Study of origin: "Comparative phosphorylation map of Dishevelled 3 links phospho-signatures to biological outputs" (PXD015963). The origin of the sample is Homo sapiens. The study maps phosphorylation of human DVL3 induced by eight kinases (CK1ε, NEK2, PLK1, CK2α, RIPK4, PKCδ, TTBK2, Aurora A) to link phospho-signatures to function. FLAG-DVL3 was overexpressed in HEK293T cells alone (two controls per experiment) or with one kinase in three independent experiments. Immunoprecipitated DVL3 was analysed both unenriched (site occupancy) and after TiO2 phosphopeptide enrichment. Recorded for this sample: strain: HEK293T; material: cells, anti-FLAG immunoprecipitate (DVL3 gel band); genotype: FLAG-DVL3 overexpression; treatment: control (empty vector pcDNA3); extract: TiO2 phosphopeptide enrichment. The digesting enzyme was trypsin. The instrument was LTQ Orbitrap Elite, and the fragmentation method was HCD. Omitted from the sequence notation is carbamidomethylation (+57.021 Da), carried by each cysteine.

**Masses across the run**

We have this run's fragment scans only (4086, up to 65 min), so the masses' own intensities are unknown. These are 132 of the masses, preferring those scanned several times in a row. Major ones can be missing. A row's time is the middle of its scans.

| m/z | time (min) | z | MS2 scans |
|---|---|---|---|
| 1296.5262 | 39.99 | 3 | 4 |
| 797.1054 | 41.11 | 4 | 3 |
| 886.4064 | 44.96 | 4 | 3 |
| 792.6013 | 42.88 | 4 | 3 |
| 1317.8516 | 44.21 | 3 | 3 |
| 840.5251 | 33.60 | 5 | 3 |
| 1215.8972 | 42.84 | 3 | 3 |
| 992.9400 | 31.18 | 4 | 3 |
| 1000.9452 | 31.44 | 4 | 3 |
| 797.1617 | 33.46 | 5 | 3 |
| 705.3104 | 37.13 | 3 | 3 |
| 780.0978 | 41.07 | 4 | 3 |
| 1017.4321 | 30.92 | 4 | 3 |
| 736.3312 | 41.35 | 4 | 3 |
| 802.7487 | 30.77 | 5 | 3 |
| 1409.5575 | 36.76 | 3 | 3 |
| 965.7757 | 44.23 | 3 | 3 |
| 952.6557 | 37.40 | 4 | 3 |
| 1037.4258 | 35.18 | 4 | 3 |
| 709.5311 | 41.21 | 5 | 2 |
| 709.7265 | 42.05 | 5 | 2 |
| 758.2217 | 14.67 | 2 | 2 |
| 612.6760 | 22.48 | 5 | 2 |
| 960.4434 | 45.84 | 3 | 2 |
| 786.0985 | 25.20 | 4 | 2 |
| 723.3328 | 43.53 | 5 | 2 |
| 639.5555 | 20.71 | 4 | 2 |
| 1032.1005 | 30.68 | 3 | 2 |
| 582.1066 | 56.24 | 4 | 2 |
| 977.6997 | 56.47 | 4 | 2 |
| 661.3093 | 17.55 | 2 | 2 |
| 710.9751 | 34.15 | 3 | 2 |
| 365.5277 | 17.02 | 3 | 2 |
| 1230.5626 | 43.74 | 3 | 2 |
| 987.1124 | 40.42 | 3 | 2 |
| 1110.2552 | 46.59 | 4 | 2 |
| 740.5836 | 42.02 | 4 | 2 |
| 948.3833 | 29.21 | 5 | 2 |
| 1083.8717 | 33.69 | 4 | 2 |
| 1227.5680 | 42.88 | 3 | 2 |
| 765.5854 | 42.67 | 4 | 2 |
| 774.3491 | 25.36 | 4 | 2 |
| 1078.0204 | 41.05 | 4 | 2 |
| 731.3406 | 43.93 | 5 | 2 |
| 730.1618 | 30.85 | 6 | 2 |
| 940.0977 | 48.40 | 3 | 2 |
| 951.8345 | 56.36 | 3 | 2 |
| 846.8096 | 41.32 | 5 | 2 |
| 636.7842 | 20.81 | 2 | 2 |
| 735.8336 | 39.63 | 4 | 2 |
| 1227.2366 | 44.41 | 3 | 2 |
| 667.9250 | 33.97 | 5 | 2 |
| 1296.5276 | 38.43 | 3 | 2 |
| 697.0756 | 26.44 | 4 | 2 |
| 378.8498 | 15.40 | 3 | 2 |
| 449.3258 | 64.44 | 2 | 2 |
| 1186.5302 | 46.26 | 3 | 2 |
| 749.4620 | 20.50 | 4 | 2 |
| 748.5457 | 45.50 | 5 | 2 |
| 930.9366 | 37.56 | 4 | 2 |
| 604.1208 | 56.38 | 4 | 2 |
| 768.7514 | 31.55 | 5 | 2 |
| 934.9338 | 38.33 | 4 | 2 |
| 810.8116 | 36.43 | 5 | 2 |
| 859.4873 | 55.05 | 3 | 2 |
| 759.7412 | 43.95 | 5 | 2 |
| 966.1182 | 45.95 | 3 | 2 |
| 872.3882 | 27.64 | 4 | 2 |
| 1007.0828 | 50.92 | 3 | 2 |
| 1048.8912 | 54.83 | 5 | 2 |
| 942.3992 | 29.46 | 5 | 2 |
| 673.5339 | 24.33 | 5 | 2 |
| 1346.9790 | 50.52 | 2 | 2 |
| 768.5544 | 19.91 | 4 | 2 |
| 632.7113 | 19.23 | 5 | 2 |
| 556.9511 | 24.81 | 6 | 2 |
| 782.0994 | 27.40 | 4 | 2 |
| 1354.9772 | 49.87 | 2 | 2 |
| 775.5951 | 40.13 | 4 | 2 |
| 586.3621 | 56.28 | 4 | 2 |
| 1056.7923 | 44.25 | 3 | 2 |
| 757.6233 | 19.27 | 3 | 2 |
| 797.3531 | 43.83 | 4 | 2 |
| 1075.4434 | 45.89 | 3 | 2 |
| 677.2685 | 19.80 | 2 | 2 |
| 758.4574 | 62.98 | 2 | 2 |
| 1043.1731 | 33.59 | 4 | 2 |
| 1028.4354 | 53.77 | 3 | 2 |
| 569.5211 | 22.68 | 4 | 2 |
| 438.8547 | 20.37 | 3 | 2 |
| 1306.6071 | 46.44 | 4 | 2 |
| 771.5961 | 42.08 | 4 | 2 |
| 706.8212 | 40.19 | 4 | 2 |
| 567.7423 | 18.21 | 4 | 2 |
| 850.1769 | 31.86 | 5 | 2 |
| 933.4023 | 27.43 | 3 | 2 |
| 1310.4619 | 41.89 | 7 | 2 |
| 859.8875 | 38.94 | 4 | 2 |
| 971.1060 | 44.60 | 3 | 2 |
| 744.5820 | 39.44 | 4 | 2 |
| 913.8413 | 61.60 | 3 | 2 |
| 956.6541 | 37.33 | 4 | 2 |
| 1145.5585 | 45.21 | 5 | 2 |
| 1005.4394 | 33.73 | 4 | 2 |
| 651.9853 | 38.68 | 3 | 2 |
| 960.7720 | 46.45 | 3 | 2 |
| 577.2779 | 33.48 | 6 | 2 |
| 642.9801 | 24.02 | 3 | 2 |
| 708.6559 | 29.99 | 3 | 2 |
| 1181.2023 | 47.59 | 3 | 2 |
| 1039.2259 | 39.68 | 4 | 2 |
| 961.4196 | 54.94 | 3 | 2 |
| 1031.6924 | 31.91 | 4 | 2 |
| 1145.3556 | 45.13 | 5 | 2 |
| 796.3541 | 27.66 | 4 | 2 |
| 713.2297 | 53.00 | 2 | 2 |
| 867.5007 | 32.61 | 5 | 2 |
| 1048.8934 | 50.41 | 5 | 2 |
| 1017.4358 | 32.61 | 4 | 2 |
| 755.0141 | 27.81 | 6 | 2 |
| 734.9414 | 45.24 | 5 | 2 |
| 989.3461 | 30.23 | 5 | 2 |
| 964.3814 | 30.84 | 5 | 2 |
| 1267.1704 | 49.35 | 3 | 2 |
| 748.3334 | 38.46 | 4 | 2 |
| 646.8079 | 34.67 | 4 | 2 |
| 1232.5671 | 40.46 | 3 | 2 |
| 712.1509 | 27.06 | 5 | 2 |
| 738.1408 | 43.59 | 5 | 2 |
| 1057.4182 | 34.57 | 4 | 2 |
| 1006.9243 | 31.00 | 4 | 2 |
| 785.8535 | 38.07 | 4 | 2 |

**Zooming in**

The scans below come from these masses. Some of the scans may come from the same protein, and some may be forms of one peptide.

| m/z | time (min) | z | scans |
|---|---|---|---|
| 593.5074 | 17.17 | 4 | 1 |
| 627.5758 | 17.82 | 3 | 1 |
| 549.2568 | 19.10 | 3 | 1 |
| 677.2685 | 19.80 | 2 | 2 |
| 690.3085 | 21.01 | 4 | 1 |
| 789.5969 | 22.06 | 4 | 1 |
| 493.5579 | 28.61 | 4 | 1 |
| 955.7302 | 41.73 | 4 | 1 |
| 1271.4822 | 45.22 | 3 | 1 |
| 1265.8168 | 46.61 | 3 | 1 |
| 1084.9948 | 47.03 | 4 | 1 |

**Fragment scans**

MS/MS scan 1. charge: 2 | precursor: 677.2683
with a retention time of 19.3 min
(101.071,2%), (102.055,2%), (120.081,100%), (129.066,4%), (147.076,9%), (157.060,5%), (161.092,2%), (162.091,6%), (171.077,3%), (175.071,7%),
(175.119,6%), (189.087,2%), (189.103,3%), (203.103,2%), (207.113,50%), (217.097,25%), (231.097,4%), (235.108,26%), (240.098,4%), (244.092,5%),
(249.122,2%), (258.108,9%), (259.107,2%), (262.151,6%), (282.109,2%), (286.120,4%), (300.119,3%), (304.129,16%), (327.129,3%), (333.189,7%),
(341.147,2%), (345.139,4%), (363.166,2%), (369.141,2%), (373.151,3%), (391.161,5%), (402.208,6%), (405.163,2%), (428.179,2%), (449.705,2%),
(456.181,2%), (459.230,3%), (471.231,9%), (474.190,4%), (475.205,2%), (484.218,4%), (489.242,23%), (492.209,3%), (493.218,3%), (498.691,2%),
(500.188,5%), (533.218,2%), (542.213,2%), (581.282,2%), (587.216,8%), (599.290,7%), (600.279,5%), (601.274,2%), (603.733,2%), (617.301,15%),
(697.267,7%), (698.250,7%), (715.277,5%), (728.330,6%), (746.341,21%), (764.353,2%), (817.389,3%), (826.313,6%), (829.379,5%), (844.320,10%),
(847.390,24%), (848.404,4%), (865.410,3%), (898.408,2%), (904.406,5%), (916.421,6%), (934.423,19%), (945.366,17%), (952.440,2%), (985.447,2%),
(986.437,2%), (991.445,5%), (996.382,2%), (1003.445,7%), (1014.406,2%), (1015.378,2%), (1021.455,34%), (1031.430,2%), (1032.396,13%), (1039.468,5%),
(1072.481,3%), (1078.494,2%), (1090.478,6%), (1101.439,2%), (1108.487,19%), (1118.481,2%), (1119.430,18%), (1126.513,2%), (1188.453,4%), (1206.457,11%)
Proposed sequence: FSSSTEQSS(+79.97)ASR (very strong)
Source protein: Segment polarity protein dishevelled homolog DVL-3 (DVL3, Q92997) (or a close relative)
Peak assignments: 101.071 Q immonium | 102.055 E immonium | 120.081 F immonium | 147.076 internal-SS-28 | 157.060 internal-SS-18 | 161.092 internal-ST-28 | 171.077 internal-ST-18 | 175.071 internal-SS | 175.119 y1 | 189.087 internal-ST | 203.103 internal-TE-28 | 207.113 a2 | 217.097 b2-18 | 231.097 internal-TE | 235.108 b2 | 240.098 internal-EQ-18 | 258.108 internal-EQ | 262.151 y2 | 304.129 b3-18 | 327.129 internal-EQS-18 | 333.189 y3 | 345.139 internal-EQS | 391.161 b4-18 | 402.208 y4-98 | 405.163 internal-SSTE | 489.242 y5-98 | 492.209 b5-18 | 500.188 y4 | 587.216 y5 | 603.733 y11^2 | 617.301 y6-98 | 697.267 y6-18 | 698.250 y6-17 | 715.277 y6 | 746.341 y7-98 | 826.313 y7-18 | 844.320 y7 | 847.390 y8-98 | 934.423 y9-98 | 945.366 y8 | 1015.378 y9-17 | 1021.455 y10-98 | 1032.396 y9 | 1108.487 y11-98 | 1119.430 y10 | 1188.453 y11-18 | 1206.457 y11

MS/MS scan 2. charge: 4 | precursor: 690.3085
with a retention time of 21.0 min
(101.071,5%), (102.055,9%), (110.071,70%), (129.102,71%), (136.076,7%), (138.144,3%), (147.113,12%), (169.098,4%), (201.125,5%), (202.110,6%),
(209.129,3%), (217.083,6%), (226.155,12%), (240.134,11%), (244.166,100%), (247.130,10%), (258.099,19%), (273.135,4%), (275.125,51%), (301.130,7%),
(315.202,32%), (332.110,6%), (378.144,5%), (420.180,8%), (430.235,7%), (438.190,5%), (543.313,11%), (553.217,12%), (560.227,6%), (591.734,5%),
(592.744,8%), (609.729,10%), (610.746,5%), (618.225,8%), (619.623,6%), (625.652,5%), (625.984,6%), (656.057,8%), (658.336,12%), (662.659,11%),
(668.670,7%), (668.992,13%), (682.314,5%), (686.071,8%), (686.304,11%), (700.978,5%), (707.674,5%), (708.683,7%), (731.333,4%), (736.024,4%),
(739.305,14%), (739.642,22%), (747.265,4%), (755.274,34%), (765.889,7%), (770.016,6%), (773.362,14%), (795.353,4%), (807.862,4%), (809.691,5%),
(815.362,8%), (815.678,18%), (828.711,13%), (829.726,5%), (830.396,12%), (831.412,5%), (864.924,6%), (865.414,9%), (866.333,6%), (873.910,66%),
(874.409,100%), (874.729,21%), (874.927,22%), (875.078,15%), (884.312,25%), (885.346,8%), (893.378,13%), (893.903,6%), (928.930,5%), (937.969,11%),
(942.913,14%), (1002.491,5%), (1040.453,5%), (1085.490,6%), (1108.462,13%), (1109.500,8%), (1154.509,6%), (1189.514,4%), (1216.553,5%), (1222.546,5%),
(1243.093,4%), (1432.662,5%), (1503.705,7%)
Proposed sequence: HHYDSDEKSETRENGVTDDLDAPK (very strong)
Source protein: ATP-dependent RNA helicase DDX50 (DDX50, Q9BQ39)
Peak assignments: 102.055 E immonium | 110.071 H immonium | 129.102 y1-18 | 136.076 Y immonium | 147.113 y1 | 169.098 internal-AP | 201.125 internal-VT | 217.083 internal-SE | 226.155 y2-18 | 244.166 y2 | 247.130 a2 | 273.135 internal-HY-28 | 275.125 b2 | 301.130 internal-HY | 315.202 y3 | 332.110 internal-SDE | 378.144 b6^2 | 420.180 b3-18 | 430.235 y4 | 438.190 b3 | 543.313 y5 | 553.217 b4 | 625.652 y17^3 | 625.984 y17^3+i | 658.336 y6 | 700.978 b18^3 | 739.305 b19^3 | 739.642 b19^3+i | 755.274 b6 | 773.362 y7 | 828.711 y22^3 | 830.396 y15^2 | 865.414 y16-17^2 | 873.910 y16^2 | 874.409 y8 | 884.312 b7 | 893.378 b15^2 | 937.969 y17^2 | 942.913 b16^2 | 1002.491 y18^2 | 1108.462 b19^2

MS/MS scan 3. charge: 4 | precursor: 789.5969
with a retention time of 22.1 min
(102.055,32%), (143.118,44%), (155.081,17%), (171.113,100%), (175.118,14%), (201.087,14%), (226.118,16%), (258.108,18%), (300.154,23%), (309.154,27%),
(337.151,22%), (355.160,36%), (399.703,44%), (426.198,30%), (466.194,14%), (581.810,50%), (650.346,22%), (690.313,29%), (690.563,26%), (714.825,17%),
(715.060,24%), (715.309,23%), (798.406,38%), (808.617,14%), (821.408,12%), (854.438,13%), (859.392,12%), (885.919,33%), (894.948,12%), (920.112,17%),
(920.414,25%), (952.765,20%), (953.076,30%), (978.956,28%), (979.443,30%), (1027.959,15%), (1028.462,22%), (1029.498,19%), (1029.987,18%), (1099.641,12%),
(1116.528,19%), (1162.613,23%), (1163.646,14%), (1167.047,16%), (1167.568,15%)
Proposed sequence: VAEPGAEATSSTGEES(+79.97)GSEHPPAVPM(+15.99)HNKR (weak); VAEPGAEATSSTGEESGS(+79.97)EHPPAVPM(+15.99)HNKR (very weak)
The peaks do not settle the modification site.
Source protein: Ribosomal RNA processing protein 1 homolog B (RRP1B, Q14684)
Peak assignments (best match): 102.055 E immonium | 143.118 a2 | 155.081 internal-PG | 171.113 b2 | 175.118 y1 | 201.087 internal-AE | 226.118 internal-PGA | 258.108 internal-GAE | 300.154 b3 | 355.160 internal-AEPG | 399.703 y6^2 | 426.198 internal-PGAEA | 581.810 y10^2 | 650.346 y11^2 | 798.406 y6 | 821.408 y15-98^2 | 885.919 y16-98^2 | 920.414 y26^3 | 952.765 y27^3 | 978.956 y18-98^2 | 1027.959 y18^2 | 1028.462 y18^2+i | 1116.528 y21-98^2 | 1162.613 y10 | 1167.047 y22-98^2

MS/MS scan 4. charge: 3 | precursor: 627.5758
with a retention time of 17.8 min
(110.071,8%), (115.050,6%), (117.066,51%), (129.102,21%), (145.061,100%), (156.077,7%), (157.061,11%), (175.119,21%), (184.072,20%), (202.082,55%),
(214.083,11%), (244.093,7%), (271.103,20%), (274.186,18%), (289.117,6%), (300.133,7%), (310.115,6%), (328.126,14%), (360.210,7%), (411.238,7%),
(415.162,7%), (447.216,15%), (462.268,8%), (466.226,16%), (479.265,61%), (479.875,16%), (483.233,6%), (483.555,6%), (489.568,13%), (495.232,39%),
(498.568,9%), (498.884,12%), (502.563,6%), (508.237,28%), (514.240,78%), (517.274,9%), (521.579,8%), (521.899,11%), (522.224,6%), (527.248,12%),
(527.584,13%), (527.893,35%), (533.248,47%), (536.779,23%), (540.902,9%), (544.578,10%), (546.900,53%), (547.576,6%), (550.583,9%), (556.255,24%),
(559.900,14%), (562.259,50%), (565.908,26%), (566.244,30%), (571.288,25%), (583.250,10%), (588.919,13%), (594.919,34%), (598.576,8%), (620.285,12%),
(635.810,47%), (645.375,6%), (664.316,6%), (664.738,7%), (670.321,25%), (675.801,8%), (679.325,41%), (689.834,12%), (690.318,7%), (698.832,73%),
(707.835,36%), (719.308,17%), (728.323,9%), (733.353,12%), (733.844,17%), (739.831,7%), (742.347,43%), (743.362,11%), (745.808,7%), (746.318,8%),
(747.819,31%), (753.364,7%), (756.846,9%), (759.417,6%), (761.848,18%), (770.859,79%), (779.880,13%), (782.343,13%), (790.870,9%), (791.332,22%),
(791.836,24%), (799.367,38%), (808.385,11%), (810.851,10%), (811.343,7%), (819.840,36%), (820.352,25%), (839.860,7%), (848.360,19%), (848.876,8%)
Proposed sequence: SGGS(+79.97)GSES(+79.97)DHTTRSSLR (weak); SGGSGS(+79.97)ES(+79.97)DHTTRSSLR (very weak)
The peaks do not settle the modification site.
Source protein: Segment polarity protein dishevelled homolog DVL-3 (DVL3, Q92997)
Peak assignments (best match): 110.071 H immonium | 117.066 a2 | 145.061 b2 | 175.119 y1 | 184.072 b3-18 | 202.082 b3 | 271.103 b4-98 | 328.126 b5-98 | 360.210 y6^2 | 415.162 b6-98 | 462.268 y4 | 479.265 y8^2 | 536.779 y9^2 | 571.288 y10-98^2 | 594.919 prec-98^3 | 635.810 y11-98^2 | 679.325 y12-98^2 | 707.835 y13-98^2 | 719.308 y12-18^2 | 747.819 y13-18^2 | 791.332 y14-98^2 | 791.836 y14-98^2+i | 819.840 y15-98^2 | 848.360 y16-98^2

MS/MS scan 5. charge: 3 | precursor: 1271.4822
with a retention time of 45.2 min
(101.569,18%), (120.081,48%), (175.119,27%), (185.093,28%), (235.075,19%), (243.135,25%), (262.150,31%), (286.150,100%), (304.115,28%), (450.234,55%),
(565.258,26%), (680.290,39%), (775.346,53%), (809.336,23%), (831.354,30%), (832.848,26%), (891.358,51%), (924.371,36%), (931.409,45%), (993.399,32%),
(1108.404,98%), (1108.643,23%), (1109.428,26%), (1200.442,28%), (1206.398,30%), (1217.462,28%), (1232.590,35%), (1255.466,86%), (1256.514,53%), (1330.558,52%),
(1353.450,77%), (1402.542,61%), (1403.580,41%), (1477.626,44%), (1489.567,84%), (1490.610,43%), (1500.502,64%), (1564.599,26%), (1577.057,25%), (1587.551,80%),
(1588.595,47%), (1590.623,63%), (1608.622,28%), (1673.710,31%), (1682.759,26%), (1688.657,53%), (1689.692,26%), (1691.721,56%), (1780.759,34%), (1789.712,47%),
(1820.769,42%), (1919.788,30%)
Proposed sequence: REPGGYDSS(+79.97)STLM(+15.99)SSELETTSFFDS(+79.97)DEDDSTSR as its M+1 isotope (very weak); REPGGYDS(+79.97)SSTLM(+15.99)SSELETTSFFDS(+79.97)DEDDSTSR as its M+1 isotope (very weak); REPGGYDSSS(+79.97)TLM(+15.99)SSELETTSFFDS(+79.97)DEDDSTSR as its M+1 isotope (very weak); REPGGYDSSST(+79.97)LM(+15.99)SSELETTSFFDS(+79.97)DEDDSTSR as its M+1 isotope (very weak)
The peaks do not settle the modification site.
Source protein: Segment polarity protein dishevelled homolog DVL-3 (DVL3, Q92997)
Peak assignments (best match): 120.081 F immonium | 175.119 y1 | 235.075 internal-M(+15.99)S | 243.135 internal-EL | 262.150 y2 | 286.150 b2 | 304.115 internal-SSE | 450.234 y4 | 565.258 y5 | 680.290 y6 | 775.346 b7 | 809.336 y7 | 924.371 y8 | 931.409 b9-98 | 1108.404 y10-98 | 1200.442 b11-17 | 1206.398 y10 | 1217.462 b11 | 1255.466 y11-98 | 1353.450 y11 | 1402.542 y12-98 | 1489.567 y13-98 | 1500.502 y12 | 1564.599 b14 | 1587.551 y13 | 1590.623 y14-98

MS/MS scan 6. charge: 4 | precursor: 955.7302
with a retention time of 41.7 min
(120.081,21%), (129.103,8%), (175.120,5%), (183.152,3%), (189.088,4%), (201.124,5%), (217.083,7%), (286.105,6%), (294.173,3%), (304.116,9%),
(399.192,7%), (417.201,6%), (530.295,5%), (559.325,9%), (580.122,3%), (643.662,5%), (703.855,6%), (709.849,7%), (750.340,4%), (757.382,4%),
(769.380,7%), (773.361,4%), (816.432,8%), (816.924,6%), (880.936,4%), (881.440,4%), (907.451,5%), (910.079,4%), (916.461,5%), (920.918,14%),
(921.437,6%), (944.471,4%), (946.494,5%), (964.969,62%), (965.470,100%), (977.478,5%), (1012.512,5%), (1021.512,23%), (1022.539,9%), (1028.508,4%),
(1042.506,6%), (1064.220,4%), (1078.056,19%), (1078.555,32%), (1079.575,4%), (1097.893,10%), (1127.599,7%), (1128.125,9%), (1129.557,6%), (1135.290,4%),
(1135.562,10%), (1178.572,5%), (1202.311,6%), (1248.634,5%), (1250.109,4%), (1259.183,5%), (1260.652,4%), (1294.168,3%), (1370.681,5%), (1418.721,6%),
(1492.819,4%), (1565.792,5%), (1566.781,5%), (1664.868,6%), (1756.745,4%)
Proposed sequence: SESIITQSEEKADFVIIPAEGIENRTEGTDSPLSR as its M+1 isotope (strong)
Source protein: Dixin (DIXDC1, Q155Q3)
Peak assignments: 120.081 F immonium | 175.120 y1 | 189.088 a2 | 217.083 b2 | 286.105 b3-18 | 304.116 b3 | 399.192 b4-18 | 417.201 b4 | 530.295 b5 | 559.325 y5 | 643.662 y18^3 | 709.849 b13^2 | 757.382 y7-18 | 880.936 y16^2 | 881.440 y16^2+i | 907.451 y17-18^2 | 916.461 y17^2 | 964.969 y18^2 | 965.470 y18^2+i | 1012.512 y19-18^2 | 1021.512 y19^2 | 1078.056 y20^2 | 1078.555 y20^2+i | 1127.599 y21^2 | 1250.109 y23-17^2 | 1294.168 y24^2 | 1370.681 b25-17^2

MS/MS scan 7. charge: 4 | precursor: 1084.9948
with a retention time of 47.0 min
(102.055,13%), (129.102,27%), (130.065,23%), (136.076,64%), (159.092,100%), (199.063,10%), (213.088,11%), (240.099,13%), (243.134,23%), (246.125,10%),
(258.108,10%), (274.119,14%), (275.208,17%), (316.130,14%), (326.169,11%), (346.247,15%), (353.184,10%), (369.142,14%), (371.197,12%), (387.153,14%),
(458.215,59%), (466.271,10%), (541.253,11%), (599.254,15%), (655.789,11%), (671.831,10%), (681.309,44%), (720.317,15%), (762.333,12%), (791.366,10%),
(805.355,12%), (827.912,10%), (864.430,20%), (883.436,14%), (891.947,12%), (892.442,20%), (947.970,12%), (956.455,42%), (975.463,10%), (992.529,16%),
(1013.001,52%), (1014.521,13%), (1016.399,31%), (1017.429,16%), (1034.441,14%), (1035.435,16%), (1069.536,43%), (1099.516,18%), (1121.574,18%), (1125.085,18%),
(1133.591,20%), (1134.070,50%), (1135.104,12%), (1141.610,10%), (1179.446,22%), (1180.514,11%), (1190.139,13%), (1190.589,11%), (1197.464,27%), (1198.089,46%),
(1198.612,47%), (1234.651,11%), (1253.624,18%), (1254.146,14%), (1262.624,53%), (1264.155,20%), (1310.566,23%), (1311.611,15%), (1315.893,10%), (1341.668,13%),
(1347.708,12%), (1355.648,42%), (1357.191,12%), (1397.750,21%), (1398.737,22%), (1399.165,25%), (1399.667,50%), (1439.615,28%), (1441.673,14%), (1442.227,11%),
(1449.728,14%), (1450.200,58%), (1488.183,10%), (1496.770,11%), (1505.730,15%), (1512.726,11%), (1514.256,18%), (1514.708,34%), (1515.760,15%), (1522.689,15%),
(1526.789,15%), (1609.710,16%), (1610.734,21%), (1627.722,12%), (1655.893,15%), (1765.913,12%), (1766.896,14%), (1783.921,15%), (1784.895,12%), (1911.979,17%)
Proposed sequence: DWRPGS(+79.97)PGTYLETSWEEQLLEQQEYLEKEMEEAKK (strong)
Source protein: Dixin (DIXDC1, Q155Q3)
Peak assignments: 102.055 E immonium | 129.102 y1-18 | 136.076 Y immonium | 159.092 W immonium | 240.099 internal-EQ-18 | 243.134 internal-LE | 258.108 internal-EQ | 274.119 a2 | 275.208 y2 | 316.130 internal-WE | 346.247 y3 | 353.184 internal-EQL-18 | 369.142 internal-EEQ-18 | 371.197 internal-EQL | 387.153 internal-EEQ | 458.215 b3 | 599.254 b10^2 | 655.789 b11^2 | 681.309 b6-98 | 720.317 b12^2 | 805.355 b14-18^2 | 827.912 y13^2 | 864.430 y7 | 883.436 y14-17^2 | 891.947 y14^2 | 892.442 y14^2+i | 956.455 y15^2 | 975.463 y8-17 | 992.529 y8 | 1013.001 y16^2 | 1016.399 b9-18 | 1069.536 y17^2 | 1099.516 b10-98 | 1121.574 y9 | 1133.591 y18^2 | 1179.446 b10-18 | 1197.464 b10 | 1198.089 y19^2 | 1234.651 y10 | 1253.624 y20-18^2 | 1262.624 y20^2 | 1310.566 b11 | 1355.648 y21^2 | 1399.165 y22^2 | 1399.667 y22^2+i | 1439.615 b12 | 1505.730 y24-17^2

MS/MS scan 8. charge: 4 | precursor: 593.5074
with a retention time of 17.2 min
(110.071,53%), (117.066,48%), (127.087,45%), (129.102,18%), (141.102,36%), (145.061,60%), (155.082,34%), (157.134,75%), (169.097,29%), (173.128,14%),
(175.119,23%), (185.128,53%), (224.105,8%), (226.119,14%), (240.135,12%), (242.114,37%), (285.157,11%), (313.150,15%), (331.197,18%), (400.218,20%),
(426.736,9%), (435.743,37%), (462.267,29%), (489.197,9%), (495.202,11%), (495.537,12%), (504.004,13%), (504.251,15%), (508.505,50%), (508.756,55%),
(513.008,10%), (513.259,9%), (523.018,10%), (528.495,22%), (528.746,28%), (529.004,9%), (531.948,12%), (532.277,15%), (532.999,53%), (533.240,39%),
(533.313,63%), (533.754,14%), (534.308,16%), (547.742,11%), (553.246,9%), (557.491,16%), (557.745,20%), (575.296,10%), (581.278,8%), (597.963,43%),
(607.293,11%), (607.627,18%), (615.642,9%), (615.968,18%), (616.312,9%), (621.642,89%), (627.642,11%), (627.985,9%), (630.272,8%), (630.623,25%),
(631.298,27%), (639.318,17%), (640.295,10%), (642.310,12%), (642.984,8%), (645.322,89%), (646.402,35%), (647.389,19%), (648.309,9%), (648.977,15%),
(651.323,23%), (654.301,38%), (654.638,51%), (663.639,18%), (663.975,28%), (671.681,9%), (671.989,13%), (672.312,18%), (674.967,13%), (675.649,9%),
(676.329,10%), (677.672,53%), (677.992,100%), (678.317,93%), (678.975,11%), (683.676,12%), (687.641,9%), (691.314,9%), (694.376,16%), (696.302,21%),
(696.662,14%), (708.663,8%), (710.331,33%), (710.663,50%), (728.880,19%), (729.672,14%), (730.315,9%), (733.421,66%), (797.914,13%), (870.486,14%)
Proposed sequence: SGPAAS(+79.97)EHS(+79.97)HRSHHSLASSLR (moderate); SGPAAS(+79.97)EHSHRS(+79.97)HHSLASSLR (very weak)
The peaks do not settle the modification site.
Source protein: Segment polarity protein dishevelled homolog DVL-3 (DVL3, Q92997)
Peak assignments (best match): 110.071 H immonium | 117.066 a2 | 145.061 b2 | 175.119 y1 | 224.105 b3-18 | 226.119 internal-GPA | 240.135 internal-PAA | 242.114 b3 | 285.157 a4 | 313.150 b4 | 426.736 y8-18^2 | 435.743 y8^2 | 462.267 y4 | 557.491 y19^4 | 557.745 y19^4+i | 694.376 y12^2 | 728.880 y13-98^2 | 733.421 y7 | 870.486 y8

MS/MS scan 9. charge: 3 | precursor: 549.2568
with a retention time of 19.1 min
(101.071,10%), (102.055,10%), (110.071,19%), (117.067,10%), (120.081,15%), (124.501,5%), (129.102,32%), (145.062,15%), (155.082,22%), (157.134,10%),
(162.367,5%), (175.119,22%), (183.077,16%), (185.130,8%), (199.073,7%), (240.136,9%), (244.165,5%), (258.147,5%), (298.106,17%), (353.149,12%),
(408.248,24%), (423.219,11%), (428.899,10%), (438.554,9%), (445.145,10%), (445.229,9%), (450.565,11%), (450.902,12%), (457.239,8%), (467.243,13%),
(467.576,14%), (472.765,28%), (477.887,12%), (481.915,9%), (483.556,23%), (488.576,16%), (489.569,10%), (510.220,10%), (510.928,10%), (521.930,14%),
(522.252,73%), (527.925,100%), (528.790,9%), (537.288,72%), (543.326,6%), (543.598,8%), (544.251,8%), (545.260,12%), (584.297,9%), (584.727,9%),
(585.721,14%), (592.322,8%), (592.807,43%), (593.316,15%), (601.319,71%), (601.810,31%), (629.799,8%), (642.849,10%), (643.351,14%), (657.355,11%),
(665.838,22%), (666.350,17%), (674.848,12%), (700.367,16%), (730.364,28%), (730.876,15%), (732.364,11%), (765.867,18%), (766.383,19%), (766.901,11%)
Proposed sequence: (-17.03)-QADM(+15.99)QEEKNRIER (very strong)
Source protein: Puromycin-sensitive aminopeptidase (NPEPPS, P55786)
Peak assignments: 101.071 Q immonium | 102.055 E immonium | 155.082 a2 | 175.119 y1 | 183.077 b2 | 298.106 b3 | 408.248 y6^2 | 445.145 b4 | 472.765 y7^2 | 527.925 prec-64^3 | 537.288 y8^2 | 592.322 y9-18^2 | 592.807 y9-17^2 | 601.319 y9^2 | 665.838 y10-18^2 | 674.848 y10^2 | 732.364 y11^2

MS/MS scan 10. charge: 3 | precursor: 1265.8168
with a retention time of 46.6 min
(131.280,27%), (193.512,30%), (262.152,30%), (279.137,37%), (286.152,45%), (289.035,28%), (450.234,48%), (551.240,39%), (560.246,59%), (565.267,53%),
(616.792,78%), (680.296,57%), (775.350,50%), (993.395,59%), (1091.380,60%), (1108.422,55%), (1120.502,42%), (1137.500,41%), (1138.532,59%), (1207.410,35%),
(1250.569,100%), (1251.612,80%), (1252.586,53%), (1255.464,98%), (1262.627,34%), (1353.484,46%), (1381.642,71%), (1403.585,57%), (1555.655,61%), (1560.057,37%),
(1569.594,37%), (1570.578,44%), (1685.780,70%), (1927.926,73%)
Proposed sequence: REPGGYDSSSTLMS(+79.97)SELETTSFFDS(+79.97)DEDDSTSR (very weak); REPGGYDSSSTLMSSELETTS(+79.97)FFDS(+79.97)DEDDSTSR (very weak); REPGGYDSSSTLMSS(+79.97)ELETTSFFDS(+79.97)DEDDSTSR (very weak); REPGGYDSSSTLMSSELET(+79.97)TSFFDS(+79.97)DEDDSTSR (very weak)
The peaks do not settle the modification site.
Source protein: Segment polarity protein dishevelled homolog DVL-3 (DVL3, Q92997), if the peptide is right
Peak assignments (best match): 262.152 y2 | 286.152 b2 | 450.234 y4 | 560.246 b11-18^2 | 565.267 y5 | 616.792 b12-18^2 | 680.296 y6 | 775.350 b7 | 993.395 y9-98 | 1091.380 y9 | 1108.422 y10-98 | 1137.500 b11 | 1250.569 b12 | 1255.464 y11-98 | 1353.484 y11 | 1381.642 b13 | 1560.057 y27-17^2

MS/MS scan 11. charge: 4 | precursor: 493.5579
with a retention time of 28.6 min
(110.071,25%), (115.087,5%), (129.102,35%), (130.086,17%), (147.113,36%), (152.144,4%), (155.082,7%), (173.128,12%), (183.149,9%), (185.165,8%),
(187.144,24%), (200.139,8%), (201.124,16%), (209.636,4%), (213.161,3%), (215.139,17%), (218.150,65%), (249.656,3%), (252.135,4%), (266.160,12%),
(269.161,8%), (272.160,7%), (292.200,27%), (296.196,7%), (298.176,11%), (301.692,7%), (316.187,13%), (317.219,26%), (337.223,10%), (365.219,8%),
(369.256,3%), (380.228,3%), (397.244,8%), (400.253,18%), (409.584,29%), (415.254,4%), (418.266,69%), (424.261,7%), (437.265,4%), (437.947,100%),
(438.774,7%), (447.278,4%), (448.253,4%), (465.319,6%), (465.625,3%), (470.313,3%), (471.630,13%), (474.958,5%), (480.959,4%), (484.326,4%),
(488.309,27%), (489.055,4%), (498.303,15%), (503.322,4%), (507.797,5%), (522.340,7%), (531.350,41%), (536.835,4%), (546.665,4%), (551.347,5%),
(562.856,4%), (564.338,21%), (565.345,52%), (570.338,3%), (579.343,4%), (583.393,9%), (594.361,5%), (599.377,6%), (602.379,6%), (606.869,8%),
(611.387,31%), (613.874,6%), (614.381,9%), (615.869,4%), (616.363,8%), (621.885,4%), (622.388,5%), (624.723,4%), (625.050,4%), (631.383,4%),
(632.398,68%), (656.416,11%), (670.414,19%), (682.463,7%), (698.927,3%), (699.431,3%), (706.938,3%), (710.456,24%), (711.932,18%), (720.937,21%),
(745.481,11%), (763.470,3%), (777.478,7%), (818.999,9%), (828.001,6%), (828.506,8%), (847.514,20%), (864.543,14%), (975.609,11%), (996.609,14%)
Proposed sequence: VLREIVHKPGPITLTVAK (very strong)
Source protein: Segment polarity protein dishevelled homolog DVL-3 (DVL3, Q92997)
Peak assignments: 110.071 H immonium | 129.102 y1-18 | 130.086 y1-17 | 147.113 y1 | 155.082 internal-PG | 185.165 a2 | 187.144 internal-IT-28 | 200.139 y2-18 | 201.124 y2-17 | 209.636 y4^2 | 213.161 b2 | 215.139 internal-IT | 218.150 y2 | 249.656 b4^2 | 252.135 internal-PGP | 266.160 internal-HK | 272.160 internal-TVA | 298.176 internal-TLT-18 | 316.187 internal-TLT | 317.219 y3 | 365.219 internal-PGPI | 380.228 internal-KPGP | 400.253 y4-18 | 409.584 b11^3 | 415.254 b7-18^2 | 418.266 y4 | 424.261 b7^2 | 447.278 b12^3 | 480.959 b13^3 | 488.309 b8^2 | 489.055 prec-18^4 | 498.303 b4 | 531.350 y5 | 536.835 b9^2 | 562.856 y11^2 | 565.345 b10^2 | 583.393 a5 | 594.361 b5-17 | 611.387 b5 | 613.874 b11^2 | 614.381 y6-18 | 624.723 y17^3 | 631.383 y12^2 | 632.398 y6 | 670.414 b12^2 | 682.463 a6 | 710.456 b6 | 711.932 b13-18^2 | 720.937 b13^2 | 745.481 y7 | 777.478 b14^2 | 818.999 b15-18^2 | 828.001 b15^2 | 828.506 b15^2+i | 847.514 b7 | 975.609 b8 | 996.609 y10

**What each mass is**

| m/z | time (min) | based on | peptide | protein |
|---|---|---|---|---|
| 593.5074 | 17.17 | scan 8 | SGPAAS(+79.97)EHS(+79.97)HRSHHSLASSLR (site uncertain) | DVL3 |
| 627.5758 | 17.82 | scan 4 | SGGS(+79.97)GSES(+79.97)DHTTRSSLR (site uncertain) | DVL3 |
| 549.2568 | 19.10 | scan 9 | (-17.03)-QADM(+15.99)QEEKNRIER | NPEPPS |
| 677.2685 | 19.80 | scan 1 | FSSSTEQSS(+79.97)ASR | DVL3 (or a close relative) |
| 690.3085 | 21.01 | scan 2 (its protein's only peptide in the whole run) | HHYDSDEKSETRENGVTDDLDAPK | DDX50 (rests on one peptide) |
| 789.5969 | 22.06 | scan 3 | VAEPGAEATSSTGEES(+79.97)GSEHPPAVPM(+15.99)HNKR (site uncertain) | RRP1B |
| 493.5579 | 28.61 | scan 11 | VLREIVHKPGPITLTVAK | DVL3 |
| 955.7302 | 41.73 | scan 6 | SESIITQSEEKADFVIIPAEGIENRTEGTDSPLSR as its M+1 isotope | DIXDC1 |
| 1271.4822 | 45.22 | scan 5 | REPGGYDSS(+79.97)STLM(+15.99)SSELETTSFFDS(+79.97)DEDDSTSR as its M+1 isotope (site uncertain) | DVL3 |
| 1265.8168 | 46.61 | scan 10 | REPGGYDSSSTLMS(+79.97)SELETTSFFDS(+79.97)DEDDSTSR (only a guess) | DVL3, if the peptide is right |
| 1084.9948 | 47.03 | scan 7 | DWRPGS(+79.97)PGTYLETSWEEQLLEQQEYLEKEMEEAKK | DIXDC1 |

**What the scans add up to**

- Scans 1, 4, 5, 8 and 11: 5 peptides of Segment polarity protein dishevelled homolog DVL-3 (DVL3, Q92997). These scans cover residues 168-212, 318-335, 598-614 and 625-645 of its 716 residues. 1 of the peptides could also come from a close relative. Scan 10 may belong here too.
- Scans 6 and 7: 2 peptides of Dixin (DIXDC1, Q155Q3). These scans cover residues 231-300 of its 683 residues.